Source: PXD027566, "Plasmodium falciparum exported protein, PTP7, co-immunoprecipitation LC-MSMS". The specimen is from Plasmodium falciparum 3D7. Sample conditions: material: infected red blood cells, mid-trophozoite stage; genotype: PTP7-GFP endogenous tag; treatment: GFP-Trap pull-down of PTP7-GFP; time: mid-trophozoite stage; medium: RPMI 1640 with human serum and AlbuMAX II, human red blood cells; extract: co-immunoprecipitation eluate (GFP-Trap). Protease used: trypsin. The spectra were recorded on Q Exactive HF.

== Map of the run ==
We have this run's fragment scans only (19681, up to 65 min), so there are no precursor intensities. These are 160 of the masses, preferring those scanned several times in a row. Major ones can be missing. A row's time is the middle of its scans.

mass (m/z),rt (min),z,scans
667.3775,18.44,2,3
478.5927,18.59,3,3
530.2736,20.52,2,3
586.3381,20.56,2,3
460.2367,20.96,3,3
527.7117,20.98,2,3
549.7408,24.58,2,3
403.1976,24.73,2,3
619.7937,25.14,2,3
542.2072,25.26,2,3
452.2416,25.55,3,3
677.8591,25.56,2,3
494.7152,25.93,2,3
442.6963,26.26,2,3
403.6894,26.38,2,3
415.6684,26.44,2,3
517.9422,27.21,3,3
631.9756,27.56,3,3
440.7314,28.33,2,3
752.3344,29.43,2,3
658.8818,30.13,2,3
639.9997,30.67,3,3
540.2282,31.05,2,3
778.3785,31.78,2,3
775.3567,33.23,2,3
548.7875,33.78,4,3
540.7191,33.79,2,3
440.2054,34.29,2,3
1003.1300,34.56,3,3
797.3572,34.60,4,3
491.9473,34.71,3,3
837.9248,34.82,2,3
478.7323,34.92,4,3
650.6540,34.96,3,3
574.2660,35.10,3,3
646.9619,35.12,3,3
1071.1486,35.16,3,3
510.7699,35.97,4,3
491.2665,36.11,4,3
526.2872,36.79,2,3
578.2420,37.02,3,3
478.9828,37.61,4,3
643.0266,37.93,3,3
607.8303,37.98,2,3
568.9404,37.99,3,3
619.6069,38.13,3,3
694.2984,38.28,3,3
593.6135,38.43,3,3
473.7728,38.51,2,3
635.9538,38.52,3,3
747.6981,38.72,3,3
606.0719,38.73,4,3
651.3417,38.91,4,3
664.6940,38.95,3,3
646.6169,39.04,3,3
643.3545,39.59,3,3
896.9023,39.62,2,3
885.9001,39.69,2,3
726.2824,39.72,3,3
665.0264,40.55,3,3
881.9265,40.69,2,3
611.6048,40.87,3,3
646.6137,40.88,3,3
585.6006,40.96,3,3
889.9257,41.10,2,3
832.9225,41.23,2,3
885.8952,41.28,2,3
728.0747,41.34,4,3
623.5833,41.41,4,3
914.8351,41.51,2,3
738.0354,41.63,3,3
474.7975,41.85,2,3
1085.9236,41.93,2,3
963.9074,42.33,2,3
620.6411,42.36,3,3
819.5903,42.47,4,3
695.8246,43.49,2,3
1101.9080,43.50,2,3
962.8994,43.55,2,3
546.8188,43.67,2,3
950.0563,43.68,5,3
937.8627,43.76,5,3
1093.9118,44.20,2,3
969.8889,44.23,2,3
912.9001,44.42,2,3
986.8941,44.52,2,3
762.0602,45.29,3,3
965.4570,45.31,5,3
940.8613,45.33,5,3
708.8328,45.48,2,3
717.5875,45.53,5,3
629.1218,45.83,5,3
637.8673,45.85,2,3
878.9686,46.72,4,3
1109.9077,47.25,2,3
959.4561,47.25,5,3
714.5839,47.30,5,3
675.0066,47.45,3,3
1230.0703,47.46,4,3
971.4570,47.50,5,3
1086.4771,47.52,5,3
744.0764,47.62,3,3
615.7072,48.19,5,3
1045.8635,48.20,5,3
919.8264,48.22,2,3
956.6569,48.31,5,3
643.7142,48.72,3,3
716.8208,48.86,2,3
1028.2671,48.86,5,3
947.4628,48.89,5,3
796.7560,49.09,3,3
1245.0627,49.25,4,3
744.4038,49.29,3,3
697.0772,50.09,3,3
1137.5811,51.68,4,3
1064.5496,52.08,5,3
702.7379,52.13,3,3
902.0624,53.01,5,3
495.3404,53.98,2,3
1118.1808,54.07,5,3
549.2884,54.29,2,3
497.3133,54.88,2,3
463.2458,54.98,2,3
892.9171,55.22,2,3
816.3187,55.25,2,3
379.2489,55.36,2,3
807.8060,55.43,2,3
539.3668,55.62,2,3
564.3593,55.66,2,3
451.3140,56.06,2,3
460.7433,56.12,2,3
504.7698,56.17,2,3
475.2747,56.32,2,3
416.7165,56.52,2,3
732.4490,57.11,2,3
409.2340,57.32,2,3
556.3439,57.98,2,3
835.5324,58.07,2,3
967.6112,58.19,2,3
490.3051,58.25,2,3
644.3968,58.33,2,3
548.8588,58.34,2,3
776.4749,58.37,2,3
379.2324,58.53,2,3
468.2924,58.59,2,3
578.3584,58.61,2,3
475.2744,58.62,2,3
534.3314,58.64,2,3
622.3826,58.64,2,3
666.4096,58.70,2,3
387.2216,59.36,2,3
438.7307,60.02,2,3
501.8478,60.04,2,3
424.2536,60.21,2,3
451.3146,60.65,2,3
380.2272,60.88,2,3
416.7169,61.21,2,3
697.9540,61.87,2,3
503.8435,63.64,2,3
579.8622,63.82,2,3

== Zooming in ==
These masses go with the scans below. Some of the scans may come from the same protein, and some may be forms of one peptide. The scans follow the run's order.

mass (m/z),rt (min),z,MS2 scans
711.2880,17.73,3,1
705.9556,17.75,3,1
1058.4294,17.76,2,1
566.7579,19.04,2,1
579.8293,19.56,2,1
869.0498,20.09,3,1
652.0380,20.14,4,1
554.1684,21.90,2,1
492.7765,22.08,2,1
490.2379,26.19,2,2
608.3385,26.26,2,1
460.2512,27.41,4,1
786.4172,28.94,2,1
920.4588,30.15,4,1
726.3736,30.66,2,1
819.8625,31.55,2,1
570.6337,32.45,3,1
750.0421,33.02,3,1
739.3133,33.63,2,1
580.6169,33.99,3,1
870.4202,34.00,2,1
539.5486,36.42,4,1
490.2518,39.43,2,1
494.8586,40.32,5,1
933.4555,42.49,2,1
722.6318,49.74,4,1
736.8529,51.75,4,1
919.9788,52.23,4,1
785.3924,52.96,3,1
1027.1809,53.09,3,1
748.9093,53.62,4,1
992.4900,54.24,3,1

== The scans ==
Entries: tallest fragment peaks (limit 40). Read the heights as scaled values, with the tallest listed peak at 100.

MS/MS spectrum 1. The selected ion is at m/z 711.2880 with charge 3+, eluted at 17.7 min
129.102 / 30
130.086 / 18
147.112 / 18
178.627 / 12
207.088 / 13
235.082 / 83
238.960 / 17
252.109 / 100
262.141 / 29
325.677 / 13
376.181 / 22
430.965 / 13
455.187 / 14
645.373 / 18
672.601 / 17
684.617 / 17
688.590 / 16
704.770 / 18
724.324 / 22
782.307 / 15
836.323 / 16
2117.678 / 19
Peptide: NHEESNANM[+15.9949]NNHNSFNDK
Confidence: very likely
Runners-up: none
From: Parasite-infected erythrocyte surface protein (PF3D7_0501200, Q8I488)
Explained peaks:
129.10	y1-H2O
130.09	y1-NH3
147.11	y1
235.08	b2-NH3
252.11	b2
262.14	y2
376.18	y3
704.77	b12^2+
724.32	y6
782.31	b7

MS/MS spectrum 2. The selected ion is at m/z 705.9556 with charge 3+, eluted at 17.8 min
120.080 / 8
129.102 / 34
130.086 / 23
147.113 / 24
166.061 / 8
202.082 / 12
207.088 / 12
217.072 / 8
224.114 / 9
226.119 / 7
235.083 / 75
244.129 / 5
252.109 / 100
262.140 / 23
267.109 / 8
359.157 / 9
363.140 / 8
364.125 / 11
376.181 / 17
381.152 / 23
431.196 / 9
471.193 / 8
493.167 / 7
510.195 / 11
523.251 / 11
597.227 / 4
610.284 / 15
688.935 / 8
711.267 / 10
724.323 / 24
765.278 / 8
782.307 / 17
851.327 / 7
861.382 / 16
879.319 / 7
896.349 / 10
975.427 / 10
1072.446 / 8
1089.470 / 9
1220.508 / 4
Relative to scan 1, this peptide measures about 16.00 Da lighter. Recurring here: scan 1's b2, b7, y1, y2, y3 and y6.
Peptide: NHEESNANMNNHNSFNDK
Confidence: near certain
Runners-up: none
From: Parasite-infected erythrocyte surface protein (PF3D7_0501200, Q8I488)
Explained peaks:
120.08	imm F
129.10	y1-H2O
130.09	y1-NH3
147.11	y1
202.08	int(SN)
224.11	a2
235.08	b2-NH3
244.13	y2-H2O
252.11	b2
262.14	y2
267.11	int(HE)
359.16	y3-NH3
363.14	b3-H2O
364.13	b3-NH3
376.18	y3
381.15	b3
431.20	y7^2+
493.17	b4-NH3
510.20	b4
523.25	y4
597.23	b5
610.28	y5
711.27	b6
724.32	y6
765.28	b7-NH3
782.31	b7
861.38	y7
879.32	b8-NH3
896.35	b8
975.43	y8
1072.45	y9-NH3
1089.47	y9
1220.51	y10

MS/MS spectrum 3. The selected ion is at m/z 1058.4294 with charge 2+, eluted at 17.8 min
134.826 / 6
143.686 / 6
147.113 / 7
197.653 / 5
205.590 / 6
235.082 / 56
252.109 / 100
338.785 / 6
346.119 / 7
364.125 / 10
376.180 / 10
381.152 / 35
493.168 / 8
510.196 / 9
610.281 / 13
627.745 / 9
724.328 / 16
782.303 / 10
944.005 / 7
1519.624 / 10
Same neutral mass as scan 2, at another charge and at about the same time. Recurring here: scan 2's b2, b3, b4, b7, y1, y3, y5 and y6.
Peptide: NHEESNANMNNHNSFNDK
Confidence: near certain
Runners-up: none
From: Parasite-infected erythrocyte surface protein (PF3D7_0501200, Q8I488)
Explained peaks:
147.11	y1
235.08	b2-NH3
252.11	b2
364.13	b3-NH3
376.18	y3
381.15	b3
493.17	b4-NH3
510.20	b4
610.28	y5
724.33	y6
782.30	b7
1519.62	y13

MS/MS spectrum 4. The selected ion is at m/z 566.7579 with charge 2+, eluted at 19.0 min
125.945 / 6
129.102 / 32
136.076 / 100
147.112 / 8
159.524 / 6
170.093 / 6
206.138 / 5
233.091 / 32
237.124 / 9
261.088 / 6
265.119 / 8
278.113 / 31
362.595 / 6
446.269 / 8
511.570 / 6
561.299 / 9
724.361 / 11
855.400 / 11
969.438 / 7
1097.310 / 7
Peptide: YNMYDGNKK
Confidence: near certain
Runners-up: none
From: Uncharacterized protein MAL13P1.336 (MAL13P1.336, Q8ID39)
Explained peaks:
129.10	y1-H2O
136.08	imm Y
147.11	y1
261.09	b2-NH3
278.11	b2
446.27	y4
561.30	y5
724.36	y6
855.40	y7
969.44	y8

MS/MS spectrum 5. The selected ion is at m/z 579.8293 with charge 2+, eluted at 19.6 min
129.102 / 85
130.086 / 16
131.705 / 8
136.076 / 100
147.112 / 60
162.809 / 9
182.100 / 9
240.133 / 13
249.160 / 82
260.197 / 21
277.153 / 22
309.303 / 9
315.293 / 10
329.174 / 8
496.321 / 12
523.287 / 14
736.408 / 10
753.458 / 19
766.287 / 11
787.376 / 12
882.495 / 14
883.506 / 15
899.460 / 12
Peptide: LYEKEHVIK
Confidence: near certain
Runners-up: none
From: DNA/RNA-binding protein ALBA2 (ALBA2, Q8IDN4)
Explained peaks:
129.10	y1-H2O
130.09	y1-NH3
136.08	imm Y
147.11	y1
249.16	a2
260.20	y2
277.15	b2
496.32	y4
523.29	y8^2+
753.46	y6
882.50	y7
883.51	y7 isotope
899.46	b7

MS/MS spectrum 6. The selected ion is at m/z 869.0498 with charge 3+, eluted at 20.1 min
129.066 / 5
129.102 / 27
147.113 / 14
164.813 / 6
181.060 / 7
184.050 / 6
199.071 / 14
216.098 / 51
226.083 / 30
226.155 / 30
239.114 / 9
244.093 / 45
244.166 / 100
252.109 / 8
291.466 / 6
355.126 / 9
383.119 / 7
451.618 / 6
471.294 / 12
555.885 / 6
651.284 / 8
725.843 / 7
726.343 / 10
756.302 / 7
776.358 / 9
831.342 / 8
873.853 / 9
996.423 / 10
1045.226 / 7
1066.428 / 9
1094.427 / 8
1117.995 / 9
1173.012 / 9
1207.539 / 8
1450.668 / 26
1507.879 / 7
Peptide: NEQDTNNTHTPNHDEYSHNLPK
Confidence: very likely
Runners-up: none
From: Parasite-infected erythrocyte surface protein (PF3D7_0501200, Q8I488)
Explained peaks:
129.10	y1-H2O
147.11	y1
216.10	a2
226.08	b2-H2O
226.16	y2-H2O
239.11	int(TH)
244.09	b2
244.17	y2
252.11	int(NH)
355.13	b3-NH3
471.29	y4
725.84	y12^2+
726.34	y12^2+ isotope
776.36	y13^2+
1173.01	y20-NH3^2+
1450.67	y12

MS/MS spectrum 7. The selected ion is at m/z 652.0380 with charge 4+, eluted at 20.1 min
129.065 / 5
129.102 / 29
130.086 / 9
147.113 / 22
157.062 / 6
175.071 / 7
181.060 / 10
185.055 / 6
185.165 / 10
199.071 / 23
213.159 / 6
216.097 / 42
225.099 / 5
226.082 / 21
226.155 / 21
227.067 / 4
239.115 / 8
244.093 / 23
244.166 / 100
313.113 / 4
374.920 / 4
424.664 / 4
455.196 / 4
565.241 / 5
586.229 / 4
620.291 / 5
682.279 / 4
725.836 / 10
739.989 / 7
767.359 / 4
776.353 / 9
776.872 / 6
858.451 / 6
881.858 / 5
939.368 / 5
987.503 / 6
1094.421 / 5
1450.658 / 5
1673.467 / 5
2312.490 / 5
Same neutral mass as scan 6, at another charge and at about the same time. Recurring here: that scan's b2, y1, y2, y12, y12^2+ and y13^2+.
Peptide: NEQDTNNTHTPNHDEYSHNLPK
Confidence: very likely
Runners-up: none
From: Parasite-infected erythrocyte surface protein (PF3D7_0501200, Q8I488)
Explained peaks:
129.10	y1-H2O
130.09	y1-NH3
147.11	y1
216.10	a2
225.10	int(SH)
226.08	b2-H2O
226.16	y2-H2O
227.07	b2-NH3
239.12	int(TH)
244.09	b2
244.17	y2
620.29	y10^2+
725.84	y12^2+
767.36	y13-H2O^2+
776.35	y13^2+
858.45	y7
987.50	y8
1450.66	y12

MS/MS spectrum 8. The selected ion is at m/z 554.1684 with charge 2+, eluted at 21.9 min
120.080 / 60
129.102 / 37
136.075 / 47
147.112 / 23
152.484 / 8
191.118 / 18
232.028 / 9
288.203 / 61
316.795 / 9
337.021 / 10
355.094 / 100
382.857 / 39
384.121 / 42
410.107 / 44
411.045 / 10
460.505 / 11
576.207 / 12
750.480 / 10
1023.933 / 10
Peptide: no confident match

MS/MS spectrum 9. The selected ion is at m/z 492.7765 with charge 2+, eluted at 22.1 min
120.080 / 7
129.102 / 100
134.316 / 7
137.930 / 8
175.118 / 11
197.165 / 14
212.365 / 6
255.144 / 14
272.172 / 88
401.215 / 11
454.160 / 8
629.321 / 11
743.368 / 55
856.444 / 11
Peptide: KINLDEPR
Confidence: near certain
Runners-up: none
From: Serine/threonine protein phosphatase UIS2, putative (PF3D7_1464600, Q8IKJ1)
Explained peaks:
175.12	y1
255.14	y2-NH3
272.17	y2
401.22	y3
629.32	y5
743.37	y6
856.44	y7

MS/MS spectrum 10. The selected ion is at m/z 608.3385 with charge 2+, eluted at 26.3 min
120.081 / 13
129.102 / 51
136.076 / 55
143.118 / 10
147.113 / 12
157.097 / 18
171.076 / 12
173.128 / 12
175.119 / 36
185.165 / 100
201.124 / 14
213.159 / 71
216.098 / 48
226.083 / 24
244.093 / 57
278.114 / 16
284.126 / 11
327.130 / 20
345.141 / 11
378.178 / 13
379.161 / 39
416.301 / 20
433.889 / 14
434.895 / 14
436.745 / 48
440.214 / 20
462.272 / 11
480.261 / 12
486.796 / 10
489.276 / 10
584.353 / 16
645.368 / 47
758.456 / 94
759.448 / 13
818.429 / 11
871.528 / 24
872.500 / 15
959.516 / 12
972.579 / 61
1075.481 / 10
Peptide: NETILNDKLR
Confidence: near certain
Runners-up: none
From: Uncharacterized protein (PF3D7_0221200, Q8I652)
Explained peaks:
175.12	y1
216.10	a2
226.08	b2-H2O
244.09	b2
327.13	b3-H2O
345.14	b3
416.30	y3
440.21	b4-H2O
486.80	y8^2+
645.37	y5
758.46	y6
871.53	y7
972.58	y8

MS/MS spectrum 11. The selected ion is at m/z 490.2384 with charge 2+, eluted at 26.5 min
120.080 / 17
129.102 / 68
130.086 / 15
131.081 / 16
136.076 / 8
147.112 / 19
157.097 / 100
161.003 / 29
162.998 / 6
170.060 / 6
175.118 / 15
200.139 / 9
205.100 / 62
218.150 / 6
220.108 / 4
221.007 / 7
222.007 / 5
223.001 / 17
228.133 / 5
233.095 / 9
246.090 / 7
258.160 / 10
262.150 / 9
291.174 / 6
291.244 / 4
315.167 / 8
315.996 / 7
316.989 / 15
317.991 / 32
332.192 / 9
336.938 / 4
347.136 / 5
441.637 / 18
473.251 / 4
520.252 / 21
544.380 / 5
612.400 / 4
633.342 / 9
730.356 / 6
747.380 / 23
Peptide: TMNLGMNAK
Confidence: near certain
Runners-up: none
From: Uncharacterized protein MAL13P1.336 (MAL13P1.336, Q8ID39)
Explained peaks:
129.10	y1-H2O
130.09	y1-NH3
147.11	y1
200.14	y2-H2O
205.10	a2
218.15	y2
233.10	b2
315.17	y3-NH3
332.19	y3
347.14	b3
520.25	y5
633.34	y6
730.36	y7-NH3
747.38	y7

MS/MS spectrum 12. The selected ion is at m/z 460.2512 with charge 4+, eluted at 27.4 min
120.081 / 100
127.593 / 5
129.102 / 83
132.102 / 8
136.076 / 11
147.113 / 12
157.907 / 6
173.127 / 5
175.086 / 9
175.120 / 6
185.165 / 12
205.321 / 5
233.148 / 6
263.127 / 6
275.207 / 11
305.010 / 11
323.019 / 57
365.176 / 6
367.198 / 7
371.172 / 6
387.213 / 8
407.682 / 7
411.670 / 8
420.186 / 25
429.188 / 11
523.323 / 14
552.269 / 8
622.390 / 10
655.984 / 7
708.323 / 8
Peptide: KGSDHSTGSVFIVTFKK
Confidence: very likely
Runners-up: none
From: DNA/RNA-binding protein ALBA4 (ALBA4, A0A5K1K8Y8)
Explained peaks:
120.08	imm F
129.10	y1-H2O
147.11	y1
263.13	b5^2+
275.21	y2
420.19	b9-H2O^2+
429.19	b9^2+
523.32	y4
622.39	y5

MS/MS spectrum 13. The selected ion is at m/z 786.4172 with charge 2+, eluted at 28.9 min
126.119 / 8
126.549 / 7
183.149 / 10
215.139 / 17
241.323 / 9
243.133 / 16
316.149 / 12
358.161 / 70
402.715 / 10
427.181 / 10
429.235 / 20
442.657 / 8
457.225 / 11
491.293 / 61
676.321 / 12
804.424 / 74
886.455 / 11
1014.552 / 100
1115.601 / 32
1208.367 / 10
Peptide: IEDVTPIPTDSTRK
Confidence: very likely
Runners-up: none
From: 40S ribosomal protein S11 (PF3D7_0516200, A0A5K1K925)
Explained peaks:
215.14	a2
243.13	b2
316.15	int(DVT)
358.16	b3
402.72	y7^2+
429.24	a4
457.23	b4
491.29	y4
804.42	y7
1014.55	y9
1115.60	y10

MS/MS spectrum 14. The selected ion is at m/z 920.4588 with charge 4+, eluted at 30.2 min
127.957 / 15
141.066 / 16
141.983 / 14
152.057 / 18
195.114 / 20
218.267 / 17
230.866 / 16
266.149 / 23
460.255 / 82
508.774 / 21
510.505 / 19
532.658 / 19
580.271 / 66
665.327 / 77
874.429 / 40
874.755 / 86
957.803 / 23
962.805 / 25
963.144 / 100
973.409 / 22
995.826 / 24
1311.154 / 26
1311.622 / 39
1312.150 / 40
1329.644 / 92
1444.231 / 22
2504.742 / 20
Peptide: GTQNPVPPPPAPPLTNNQGENNIPTDNRNNENKK isolated at M+2
Confidence: toss-up
Runners-up: none
From: Uncharacterized protein MAL13P1.336 (MAL13P1.336, Q8ID39), if the peptide is right
Explained peaks:
141.07	b2-H2O
195.11	int(PP)
266.15	int(PPA)
460.26	int(PPPPA)
508.77	y8^2+
580.27	b6-NH3
665.33	y11^2+
874.43	y23^3+
962.81	y26^3+
963.14	y26^3+ isotope
1311.15	y23^2+
1311.62	y11-H2O
1329.64	y11

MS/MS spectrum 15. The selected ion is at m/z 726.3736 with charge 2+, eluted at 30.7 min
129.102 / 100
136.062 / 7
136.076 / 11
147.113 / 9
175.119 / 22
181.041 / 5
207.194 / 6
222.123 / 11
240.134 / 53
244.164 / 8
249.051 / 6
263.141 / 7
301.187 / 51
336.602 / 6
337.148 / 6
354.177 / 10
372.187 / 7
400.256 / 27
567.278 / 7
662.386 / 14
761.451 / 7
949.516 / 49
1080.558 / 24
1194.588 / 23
Peptide: EKNMGMVYVVGPK
Confidence: near certain
Runners-up: none
From: DNA/RNA-binding protein ALBA4 (ALBA4, A0A5K1K8Y8)
Explained peaks:
129.10	y1-H2O
136.08	imm Y
147.11	y1
240.13	b2-H2O
244.16	y2
263.14	int(VY)
301.19	y3
354.18	b3-H2O
372.19	b3
400.26	y4
567.28	b10-H2O^2+
662.39	y6
761.45	y7
949.52	y9
1080.56	y10
1194.59	y11

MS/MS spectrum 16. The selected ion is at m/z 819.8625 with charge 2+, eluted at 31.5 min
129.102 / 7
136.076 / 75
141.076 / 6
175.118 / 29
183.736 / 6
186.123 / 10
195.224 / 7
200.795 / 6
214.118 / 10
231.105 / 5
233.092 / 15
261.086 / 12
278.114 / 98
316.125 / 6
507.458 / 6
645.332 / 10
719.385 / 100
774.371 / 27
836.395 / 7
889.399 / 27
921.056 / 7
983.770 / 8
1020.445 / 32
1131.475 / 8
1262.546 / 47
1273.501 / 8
Peptide: YNVNQMDENLQDR
Confidence: near certain
Runners-up: none
From: Uncharacterized protein (PF3D7_0221200, Q8I652)
Explained peaks:
136.08	imm Y
175.12	y1
186.12	int(NV-CO)
214.12	int(NV)
261.09	b2-NH3
278.11	b2
645.33	y5
774.37	y6
889.40	y7
1020.45	y8
1131.48	y9-NH3
1262.55	y10

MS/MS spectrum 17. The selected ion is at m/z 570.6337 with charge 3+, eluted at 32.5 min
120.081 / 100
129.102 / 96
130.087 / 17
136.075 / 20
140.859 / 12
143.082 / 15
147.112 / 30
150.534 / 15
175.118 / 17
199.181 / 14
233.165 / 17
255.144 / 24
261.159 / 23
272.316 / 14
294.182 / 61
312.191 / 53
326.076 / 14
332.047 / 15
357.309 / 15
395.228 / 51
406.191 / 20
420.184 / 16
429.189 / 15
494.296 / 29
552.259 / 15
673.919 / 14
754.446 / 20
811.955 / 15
Relative to scan 12, the neutral mass is about 128.10 Da lighter. The peaks in common include that scan's b9^2+ and y1. Moved by the same mass: that scan's y4 to 395.23 (y3 here), y5 to 494.30 (y4 here).
Peptide: KGSDHSTGSVFIVTFK
Confidence: very likely
Runners-up: none
From: DNA/RNA-binding protein ALBA4 (ALBA4, A0A5K1K8Y8)
Explained peaks:
120.08	imm F
129.10	y1-H2O
130.09	y1-NH3
147.11	y1
233.17	int(FI-CO)
255.14	b3-H2O
261.16	int(FI)
294.18	y2
395.23	y3
420.18	b9-H2O^2+
429.19	b9^2+
494.30	y4
552.26	b11^2+
754.45	y6

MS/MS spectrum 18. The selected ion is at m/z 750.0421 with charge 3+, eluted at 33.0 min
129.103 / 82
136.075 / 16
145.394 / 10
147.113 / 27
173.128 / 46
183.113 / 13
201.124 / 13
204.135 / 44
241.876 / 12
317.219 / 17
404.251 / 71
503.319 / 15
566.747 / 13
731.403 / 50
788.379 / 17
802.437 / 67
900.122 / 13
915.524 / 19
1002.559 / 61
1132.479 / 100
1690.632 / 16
Peptide: KVSENTEDNDISLANNVSLGK isolated at M+1
Confidence: near certain
Runners-up: none
From: Uncharacterized protein MAL13P1.336 (MAL13P1.336, Q8ID39)
Explained peaks:
129.10	y1-H2O
147.11	y1
173.13	int(IS-CO)
183.11	int(IS-H2O)
201.12	int(IS)
204.14	y2
317.22	y3
404.25	y4
503.32	y5
566.75	b10^2+
731.40	y7
788.38	b7
802.44	y8
915.52	y9
1002.56	y10
1132.48	b10

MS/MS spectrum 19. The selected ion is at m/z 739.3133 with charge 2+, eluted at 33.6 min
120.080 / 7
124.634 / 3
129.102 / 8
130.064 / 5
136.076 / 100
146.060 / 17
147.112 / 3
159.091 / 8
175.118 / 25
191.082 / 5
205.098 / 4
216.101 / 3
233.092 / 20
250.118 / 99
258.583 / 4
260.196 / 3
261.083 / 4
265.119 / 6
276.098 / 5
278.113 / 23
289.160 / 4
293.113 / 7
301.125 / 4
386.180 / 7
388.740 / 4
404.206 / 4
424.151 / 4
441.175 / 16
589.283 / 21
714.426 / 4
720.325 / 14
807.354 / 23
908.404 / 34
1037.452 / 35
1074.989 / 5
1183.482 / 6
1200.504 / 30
Peptide: NYYETSMWNNR
Confidence: near certain
Runners-up: none
From: DNA/RNA-binding protein ALBA2 (ALBA2, Q8IDN4)
Explained peaks:
136.08	imm Y
159.09	imm W
175.12	y1
250.12	a2
261.08	b2-NH3
265.12	int(YE-CO)
278.11	b2
289.16	y2
293.11	int(YE)
386.18	y3-NH3
424.15	b3-NH3
441.18	b3
589.28	y4
720.33	y5
807.35	y6
908.40	y7
1037.45	y8
1183.48	y9-NH3
1200.50	y9

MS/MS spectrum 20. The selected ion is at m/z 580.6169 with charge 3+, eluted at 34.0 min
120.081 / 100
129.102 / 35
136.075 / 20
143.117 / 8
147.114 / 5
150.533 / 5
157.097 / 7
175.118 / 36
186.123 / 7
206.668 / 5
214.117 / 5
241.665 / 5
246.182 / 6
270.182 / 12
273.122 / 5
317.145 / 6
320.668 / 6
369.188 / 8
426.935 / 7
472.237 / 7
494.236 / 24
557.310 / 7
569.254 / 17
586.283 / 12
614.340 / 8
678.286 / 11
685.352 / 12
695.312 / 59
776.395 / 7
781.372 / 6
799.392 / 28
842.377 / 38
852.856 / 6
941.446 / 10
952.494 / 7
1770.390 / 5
Peptide: KVEDNVNVFNSGFDR
Confidence: near certain
Runners-up: none
From: Uncharacterized protein MAL13P1.336 (MAL13P1.336, Q8ID39)
Explained peaks:
120.08	imm F
175.12	y1
186.12	int(NV-CO)
214.12	int(NV)
273.12	y2-NH3
472.24	b4
494.24	y4
569.25	b5-NH3
586.28	b5
678.29	y6-NH3
685.35	b6
695.31	y6
781.37	b7-H2O
799.39	b7
842.38	y7
941.45	y8

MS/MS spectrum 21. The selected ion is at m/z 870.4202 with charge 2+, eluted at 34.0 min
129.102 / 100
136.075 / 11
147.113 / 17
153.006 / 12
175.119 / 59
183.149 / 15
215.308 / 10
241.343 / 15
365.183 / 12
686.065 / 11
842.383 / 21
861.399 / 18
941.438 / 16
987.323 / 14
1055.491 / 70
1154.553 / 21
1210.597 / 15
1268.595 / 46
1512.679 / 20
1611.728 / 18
Same neutral mass as scan 20, at another charge and at about the same time. Shared peaks include that scan's y1, y7 and y8.
Peptide: KVEDNVNVFNSGFDR
Confidence: near certain
Runners-up: none
From: Uncharacterized protein MAL13P1.336 (MAL13P1.336, Q8ID39)
Explained peaks:
175.12	y1
842.38	y7
861.40	prec-H2O^2+
941.44	y8
1055.49	y9
1154.55	y10
1268.60	y11
1512.68	y13
1611.73	y14

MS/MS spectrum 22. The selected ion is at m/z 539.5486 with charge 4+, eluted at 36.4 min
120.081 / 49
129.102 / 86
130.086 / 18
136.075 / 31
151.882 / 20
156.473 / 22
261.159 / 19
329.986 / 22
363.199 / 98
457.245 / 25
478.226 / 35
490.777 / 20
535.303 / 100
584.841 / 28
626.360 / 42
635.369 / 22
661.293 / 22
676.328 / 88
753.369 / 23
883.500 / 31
Peptide: SGLKIGRIEDVTPIPTDSTR
Confidence: very likely
Runners-up: none
From: 40S ribosomal protein S11 (PF3D7_0516200, A0A5K1K925)
Explained peaks:
363.20	y3
478.23	y4
535.30	b10^2+
584.84	b11^2+
626.36	b12-H2O^2+
635.37	b12^2+
676.33	y6

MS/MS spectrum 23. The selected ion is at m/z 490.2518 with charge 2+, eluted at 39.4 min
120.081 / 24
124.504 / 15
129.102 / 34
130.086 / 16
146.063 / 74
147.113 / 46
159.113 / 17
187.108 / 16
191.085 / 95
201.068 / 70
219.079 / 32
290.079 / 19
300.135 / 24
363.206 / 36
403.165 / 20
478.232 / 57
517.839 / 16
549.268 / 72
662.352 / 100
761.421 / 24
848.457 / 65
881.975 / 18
Peptide: MSVLADCLK
Confidence: near certain
Runners-up: none
From: 40S ribosomal protein S15A, putative (PF3D7_0316800, O77395)
Explained peaks:
129.10	y1-H2O
130.09	y1-NH3
147.11	y1
159.11	int(SV-CO)
187.11	int(SV)
191.09	a2
201.07	b2-H2O
219.08	b2
290.08	int(ADC)
300.14	b3-H2O
363.21	y3
403.17	int(LADC)
478.23	y4
549.27	y5
662.35	y6
761.42	y7
848.46	y8

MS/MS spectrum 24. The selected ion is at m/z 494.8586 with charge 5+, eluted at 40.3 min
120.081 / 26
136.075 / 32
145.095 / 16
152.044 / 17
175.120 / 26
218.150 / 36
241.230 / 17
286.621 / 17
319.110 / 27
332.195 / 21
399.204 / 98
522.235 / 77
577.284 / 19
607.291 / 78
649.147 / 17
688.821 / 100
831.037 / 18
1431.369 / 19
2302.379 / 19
Peptide: LFGHLILTTPYGIMDHEEARR isolated at M+1
Confidence: very likely
Runners-up: none
From: 40S ribosomal protein S15A, putative (PF3D7_0316800, O77395)
Explained peaks:
120.08	imm F
136.08	imm Y
175.12	y1
399.20	y6^2+
522.24	y8^2+
607.29	y10^2+
688.82	y11^2+

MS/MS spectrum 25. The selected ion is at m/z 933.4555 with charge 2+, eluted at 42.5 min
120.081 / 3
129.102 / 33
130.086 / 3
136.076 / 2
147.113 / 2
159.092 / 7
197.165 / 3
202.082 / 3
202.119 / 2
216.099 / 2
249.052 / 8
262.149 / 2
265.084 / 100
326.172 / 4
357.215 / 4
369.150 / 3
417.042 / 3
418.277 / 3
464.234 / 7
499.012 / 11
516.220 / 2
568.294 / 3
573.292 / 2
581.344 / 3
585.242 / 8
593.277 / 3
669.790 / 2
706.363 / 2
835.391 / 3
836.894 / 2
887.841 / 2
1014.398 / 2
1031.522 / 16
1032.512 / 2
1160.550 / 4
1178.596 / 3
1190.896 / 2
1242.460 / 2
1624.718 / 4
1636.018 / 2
Peptide: KIDDESFPDLLESTEK
Confidence: near certain
Runners-up: none
From: Uncharacterized protein MAL13P1.336 (MAL13P1.336, Q8ID39)
Explained peaks:
120.08	imm F
129.10	y1-H2O
130.09	y1-NH3
147.11	y1
326.17	int(PDL)
357.22	b3
464.23	y4
568.29	int(PDLLE)
593.28	y5
706.36	y6
835.39	b7
1031.52	y9
1160.55	b10
1178.60	y10
1624.72	y14

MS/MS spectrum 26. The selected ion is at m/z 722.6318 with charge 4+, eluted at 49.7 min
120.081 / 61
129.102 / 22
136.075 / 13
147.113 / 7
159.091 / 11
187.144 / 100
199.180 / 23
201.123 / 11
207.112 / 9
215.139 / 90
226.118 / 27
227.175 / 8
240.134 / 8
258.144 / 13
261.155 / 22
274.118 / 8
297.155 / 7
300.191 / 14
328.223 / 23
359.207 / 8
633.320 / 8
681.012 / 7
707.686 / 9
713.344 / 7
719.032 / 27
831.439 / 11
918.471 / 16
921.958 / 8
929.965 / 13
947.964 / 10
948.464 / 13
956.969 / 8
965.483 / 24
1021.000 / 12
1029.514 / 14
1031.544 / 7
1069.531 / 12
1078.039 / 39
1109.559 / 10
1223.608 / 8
Peptide: TLILGSFPQAGEILREDLWNKEDNK isolated at M+1
Confidence: very likely
Runners-up: none
From: Parasite-infected erythrocyte surface protein (PF3D7_0501200, Q8I488)
Explained peaks:
120.08	imm F
129.10	y1-H2O
147.11	y1
159.09	imm W
187.14	a2
199.18	int(LI-CO)
215.14	b2
226.12	int(PQ)
227.18	int(LI)
240.13	int(KE-H2O)
258.14	int(KE)
261.16	y2
297.16	int(PQA)
328.22	b3
633.32	y5
719.03	y18^3+
929.97	y15^2+
956.97	y16-NH3^2+
965.48	y16^2+
1021.00	y17-NH3^2+
1029.51	y17^2+
1069.53	y18-NH3^2+
1078.04	y18^2+
1223.61	y21^2+

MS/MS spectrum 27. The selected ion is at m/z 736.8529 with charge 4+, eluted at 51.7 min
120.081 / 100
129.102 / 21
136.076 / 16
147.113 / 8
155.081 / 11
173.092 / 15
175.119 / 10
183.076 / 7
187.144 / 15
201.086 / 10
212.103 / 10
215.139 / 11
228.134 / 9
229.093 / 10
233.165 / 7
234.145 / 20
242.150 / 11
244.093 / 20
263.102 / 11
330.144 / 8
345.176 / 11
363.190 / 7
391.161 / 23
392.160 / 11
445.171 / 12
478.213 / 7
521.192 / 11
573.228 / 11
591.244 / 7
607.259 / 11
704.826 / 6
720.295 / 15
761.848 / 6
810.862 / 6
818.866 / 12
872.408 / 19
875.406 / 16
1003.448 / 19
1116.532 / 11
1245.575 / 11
Peptide: EAFDQFLQTLLNNYEIMHKEDESK isolated at M+2
Confidence: near certain
Runners-up: none
From: Parasite-infected erythrocyte surface protein (PF3D7_0501200, Q8I488)
Explained peaks:
120.08	imm F
129.10	y1-H2O
136.08	imm Y
147.11	y1
173.09	a2
183.08	b2-H2O
187.14	int(TL-CO)
201.09	b2
215.14	int(TL)
228.13	int(LN)
229.09	int(NN)
234.15	y2
242.15	int(LQ)
244.09	int(DQ)
263.10	int(FD)
330.14	b3-H2O
345.18	y3-H2O
363.19	y3
391.16	int(FDQ)
445.17	b4-H2O
478.21	y4
573.23	b5-H2O
591.24	b5
607.26	y5
704.83	y11^2+
720.30	b6-H2O
761.85	y12^2+
818.87	y13^2+
872.41	y7
875.41	y14^2+
1003.45	y8
1116.53	y9
1245.58	y10

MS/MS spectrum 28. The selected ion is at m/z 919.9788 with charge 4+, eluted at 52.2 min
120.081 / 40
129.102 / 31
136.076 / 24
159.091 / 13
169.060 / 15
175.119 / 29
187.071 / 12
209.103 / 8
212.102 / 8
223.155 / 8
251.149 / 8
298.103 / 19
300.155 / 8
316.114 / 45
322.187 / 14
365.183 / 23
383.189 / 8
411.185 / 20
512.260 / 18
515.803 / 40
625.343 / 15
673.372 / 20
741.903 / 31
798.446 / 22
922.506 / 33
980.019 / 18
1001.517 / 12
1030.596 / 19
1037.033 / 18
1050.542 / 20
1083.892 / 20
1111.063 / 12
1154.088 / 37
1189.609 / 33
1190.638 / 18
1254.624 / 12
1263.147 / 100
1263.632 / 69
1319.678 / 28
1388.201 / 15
Peptide: EGELVFGVAHIFASFNDTFIHVTDLSGRETLVR
Confidence: near certain
Runners-up: none
From: 40S ribosomal protein S11 (PF3D7_0516200, A0A5K1K925)
Explained peaks:
120.08	imm F
169.06	b2-H2O
175.12	y1
187.07	b2
209.10	int(AH)
223.16	int(HI-CO)
251.15	int(HI)
298.10	b3-H2O
300.16	int(GEL)
316.11	b3
322.19	int(AHI)
411.19	b4-H2O
515.80	y9^2+
673.37	y12^2+
741.90	y13^2+
798.45	y14^2+
922.51	y16^2+
980.02	y17^2+
1001.52	y27^3+
1030.60	y9
1037.03	y18^2+
1050.54	y28^3+
1154.09	y20^2+
1189.61	y21^2+
1254.62	y22-NH3^2+
1263.15	y22^2+
1319.68	y23^2+
1388.20	y24^2+

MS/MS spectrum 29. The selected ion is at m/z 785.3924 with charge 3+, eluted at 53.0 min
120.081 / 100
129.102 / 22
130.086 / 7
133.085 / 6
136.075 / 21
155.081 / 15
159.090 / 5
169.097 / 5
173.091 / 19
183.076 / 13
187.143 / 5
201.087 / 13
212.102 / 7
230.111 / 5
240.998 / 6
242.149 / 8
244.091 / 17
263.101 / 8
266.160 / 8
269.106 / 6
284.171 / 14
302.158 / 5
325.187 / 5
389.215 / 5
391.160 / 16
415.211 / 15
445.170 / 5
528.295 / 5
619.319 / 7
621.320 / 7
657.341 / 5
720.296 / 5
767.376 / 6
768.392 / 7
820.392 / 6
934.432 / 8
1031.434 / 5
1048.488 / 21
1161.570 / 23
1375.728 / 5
Peptide: EAFDQFLQTLLNNYEIMHK
Confidence: very likely
Runners-up: none
From: Parasite-infected erythrocyte surface protein (PF3D7_0501200, Q8I488)
Explained peaks:
120.08	imm F
129.10	y1-H2O
130.09	y1-NH3
136.08	imm Y
173.09	a2
183.08	b2-H2O
201.09	b2
212.10	int(QT-H2O)
230.11	int(QT)
242.15	int(LQ)
244.09	int(DQ)
263.10	int(FD)
266.16	y2-H2O
269.11	int(MH)
284.17	y2
389.22	int(QFL)
391.16	int(FDQ)
415.21	y3
445.17	b4-H2O
528.30	y4
657.34	y5
720.30	b6-H2O
820.39	y6
934.43	y7
1048.49	y8
1161.57	y9

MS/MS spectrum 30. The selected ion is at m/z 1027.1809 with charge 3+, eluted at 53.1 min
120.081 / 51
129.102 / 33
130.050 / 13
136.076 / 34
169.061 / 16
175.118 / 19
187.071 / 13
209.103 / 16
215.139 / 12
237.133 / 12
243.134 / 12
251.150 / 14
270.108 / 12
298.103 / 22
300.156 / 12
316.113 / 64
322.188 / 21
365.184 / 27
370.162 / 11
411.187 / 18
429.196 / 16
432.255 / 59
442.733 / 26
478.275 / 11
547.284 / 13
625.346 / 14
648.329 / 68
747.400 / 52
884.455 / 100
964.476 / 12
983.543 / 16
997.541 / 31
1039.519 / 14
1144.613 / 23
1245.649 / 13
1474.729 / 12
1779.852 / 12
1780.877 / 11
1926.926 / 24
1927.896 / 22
Peptide: EGELVFGVAHIFASFNDTFIHVTDLSGR isolated at M+1
Confidence: near certain
Runners-up: none
From: 40S ribosomal protein S11 (PF3D7_0516200, A0A5K1K925)
Explained peaks:
120.08	imm F
169.06	b2-H2O
175.12	y1
187.07	b2
209.10	int(AH)
215.14	int(EL-CO)
237.13	int(HV)
243.13	int(EL)
251.15	int(HI)
298.10	b3-H2O
300.16	int(GEL)
316.11	b3
322.19	int(AHI)
411.19	b4-H2O
429.20	b4
432.26	y4
442.73	y8^2+
547.28	y5
648.33	y6
747.40	y7
884.46	y8
997.54	y9
1039.52	b10
1144.61	y10
1245.65	y11
1474.73	y13
1779.85	y16
1926.93	y17

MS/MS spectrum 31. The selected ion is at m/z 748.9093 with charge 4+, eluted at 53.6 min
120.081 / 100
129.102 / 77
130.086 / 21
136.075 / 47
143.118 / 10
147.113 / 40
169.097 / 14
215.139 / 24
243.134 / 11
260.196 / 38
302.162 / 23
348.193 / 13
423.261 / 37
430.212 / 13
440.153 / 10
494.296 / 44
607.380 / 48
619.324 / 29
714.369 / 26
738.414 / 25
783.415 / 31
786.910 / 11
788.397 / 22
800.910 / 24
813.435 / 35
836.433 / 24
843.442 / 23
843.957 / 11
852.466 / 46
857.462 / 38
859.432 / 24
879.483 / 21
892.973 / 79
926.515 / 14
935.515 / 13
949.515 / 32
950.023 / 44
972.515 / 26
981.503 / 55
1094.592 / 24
Peptide: KLEDIDVLPYREELALIENMLAYLK isolated at M+1
Confidence: near certain
Runners-up: none
From: Nuclear segregation protein (PF3D7_0617200, C6KT13)
Explained peaks:
129.10	y1-H2O
130.09	y1-NH3
136.08	imm Y
147.11	y1
215.14	int(LE-CO)
243.13	int(LE)
260.20	y2
348.19	int(LAY)
423.26	y3
430.21	int(NMLA)
494.30	y4
607.38	y5
714.37	b6
738.41	y6
788.40	int(PYREEL)
800.91	b13^2+
813.44	b7
852.47	y7
857.46	b14^2+
892.97	b15^2+
926.52	b8
949.52	b16^2+
950.02	b16^2+ isotope
981.50	y8
1094.59	y9

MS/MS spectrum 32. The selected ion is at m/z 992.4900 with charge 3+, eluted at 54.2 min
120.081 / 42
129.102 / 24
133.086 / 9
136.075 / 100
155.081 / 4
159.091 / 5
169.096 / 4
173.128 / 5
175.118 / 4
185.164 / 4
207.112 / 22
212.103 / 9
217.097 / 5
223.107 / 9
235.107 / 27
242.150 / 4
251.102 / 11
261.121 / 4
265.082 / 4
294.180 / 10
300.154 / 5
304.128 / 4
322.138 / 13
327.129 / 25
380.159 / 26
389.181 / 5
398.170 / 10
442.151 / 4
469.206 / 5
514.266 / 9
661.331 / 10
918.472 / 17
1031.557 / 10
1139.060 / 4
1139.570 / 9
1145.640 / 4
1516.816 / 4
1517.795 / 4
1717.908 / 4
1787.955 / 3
Peptide: FSYALDPNDYASIEDKLLGSIFGYFK isolated at M+2
Confidence: likely
Runners-up: FSYALDPN[+0.9840]DYASIEDKLLGSIFGYFK isolated at M+1 - long shot
From: Parasite-infected erythrocyte surface protein (PF3D7_0501200, Q8I488)
Explained peaks (best match):
120.08	imm F
129.10	y1-H2O
136.08	imm Y
207.11	a2
212.10	int(PN)
217.10	b2-H2O
223.11	int(SY-CO)
235.11	b2
251.10	int(SY)
294.18	y2
300.15	int(ALD)
304.13	int(SYA-H2O)
322.14	int(SYA)
327.13	int(DPN)
380.16	b3-H2O
398.17	b3
469.21	b4
514.27	y4
661.33	y5
918.47	y8
1031.56	y9
1139.06	y20^2+
1139.57	y20^2+ isotope
1516.82	y13
1787.96	y16

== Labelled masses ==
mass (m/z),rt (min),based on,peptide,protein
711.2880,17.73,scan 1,NHEESNANM[+15.9949]NNHNSFNDK,Parasite-infected erythrocyte surface protein (Q8I488)
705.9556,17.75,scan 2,NHEESNANMNNHNSFNDK,Parasite-infected erythrocyte surface protein (Q8I488)
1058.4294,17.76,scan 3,NHEESNANMNNHNSFNDK,Parasite-infected erythrocyte surface protein (Q8I488)
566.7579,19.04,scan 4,YNMYDGNKK,MAL13P1.336
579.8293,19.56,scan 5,LYEKEHVIK,ALBA2
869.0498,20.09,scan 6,NEQDTNNTHTPNHDEYSHNLPK,Parasite-infected erythrocyte surface protein (Q8I488)
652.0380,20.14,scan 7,NEQDTNNTHTPNHDEYSHNLPK,Parasite-infected erythrocyte surface protein (Q8I488)
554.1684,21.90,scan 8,no label,-
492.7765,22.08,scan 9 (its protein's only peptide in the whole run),KINLDEPR,"Serine/threonine protein phosphatase UIS2, putative (Q8IKJ1) (rests on one peptide)"
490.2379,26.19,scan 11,TMNLGMNAK,MAL13P1.336
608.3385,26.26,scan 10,NETILNDKLR,Uncharacterized protein (Q8I652)
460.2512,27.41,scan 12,KGSDHSTGSVFIVTFKK,ALBA4
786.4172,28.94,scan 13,IEDVTPIPTDSTRK,40S ribosomal protein S11 (A0A5K1K925)
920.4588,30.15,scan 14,GTQNPVPPPPAPPLTNNQGENNIPTDNRNNENKK isolated at M+2 (only a guess),"MAL13P1.336, if the peptide is right"
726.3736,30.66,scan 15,EKNMGMVYVVGPK,ALBA4
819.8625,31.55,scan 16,YNVNQMDENLQDR,Uncharacterized protein (Q8I652)
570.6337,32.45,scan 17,KGSDHSTGSVFIVTFK,ALBA4
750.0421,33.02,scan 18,KVSENTEDNDISLANNVSLGK isolated at M+1,MAL13P1.336
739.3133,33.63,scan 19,NYYETSMWNNR,ALBA2
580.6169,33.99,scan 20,KVEDNVNVFNSGFDR,MAL13P1.336
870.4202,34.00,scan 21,KVEDNVNVFNSGFDR,MAL13P1.336
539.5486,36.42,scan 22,SGLKIGRIEDVTPIPTDSTR,40S ribosomal protein S11 (A0A5K1K925)
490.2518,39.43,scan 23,MSVLADCLK,"40S ribosomal protein S15A, putative (O77395)"
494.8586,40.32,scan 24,LFGHLILTTPYGIMDHEEARR isolated at M+1,"40S ribosomal protein S15A, putative (O77395)"
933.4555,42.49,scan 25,KIDDESFPDLLESTEK,MAL13P1.336
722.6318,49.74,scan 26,TLILGSFPQAGEILREDLWNKEDNK isolated at M+1,Parasite-infected erythrocyte surface protein (Q8I488)
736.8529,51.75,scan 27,EAFDQFLQTLLNNYEIMHKEDESK isolated at M+2,Parasite-infected erythrocyte surface protein (Q8I488)
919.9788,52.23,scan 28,EGELVFGVAHIFASFNDTFIHVTDLSGRETLVR,40S ribosomal protein S11 (A0A5K1K925)
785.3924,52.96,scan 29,EAFDQFLQTLLNNYEIMHK,Parasite-infected erythrocyte surface protein (Q8I488)
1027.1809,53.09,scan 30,EGELVFGVAHIFASFNDTFIHVTDLSGR isolated at M+1,40S ribosomal protein S11 (A0A5K1K925)
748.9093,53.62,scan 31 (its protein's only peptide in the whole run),KLEDIDVLPYREELALIENMLAYLK isolated at M+1,Nuclear segregation protein (C6KT13) (rests on one peptide)
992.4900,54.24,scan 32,FSYALDPNDYASIEDKLLGSIFGYFK isolated at M+2 (uncertain),Parasite-infected erythrocyte surface protein (Q8I488)

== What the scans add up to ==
- Scans 1, 2, 3, 6, 7, 26, 27, 29 and 32: 6 peptides of Parasite-infected erythrocyte surface protein (PF3D7_0501200, Q8I488). These scans cover residues 70-109, 115-138 and 269-319 of its 408 residues.
- Scans 4, 11, 18, 20, 21 and 25: 5 peptides of Uncharacterized protein MAL13P1.336 (MAL13P1.336, Q8ID39). These scans cover residues 31-51, 71-79, 103-118, 139-153 and 171-179 of its 685 residues. Scan 14 may belong here too.
- Scans 5 and 19: 2 peptides of DNA/RNA-binding protein ALBA2 (ALBA2, Q8IDN4). These scans cover residues 72-80 and 195-205 of its 211 residues.
- Scans 10 and 16: 2 peptides of Uncharacterized protein (PF3D7_0221200, Q8I652). These scans cover residues 68-77 and 87-99 of its 206 residues.
- Scans 12, 15 and 17: 3 peptides of DNA/RNA-binding protein ALBA4 (ALBA4, A0A5K1K8Y8). These scans cover residues 225-241 and 248-260 of its 372 residues.
- Scans 13, 22, 28 and 30: 4 peptides of 40S ribosomal protein S11 (PF3D7_0516200, A0A5K1K925). These scans cover residues 23-55 and 122-142 of its 151 residues.
- Scans 23 and 24: 2 peptides of 40S ribosomal protein S15A, putative (PF3D7_0316800, O77395). These scans cover residues 4-12 and 98-118 of its 130 residues.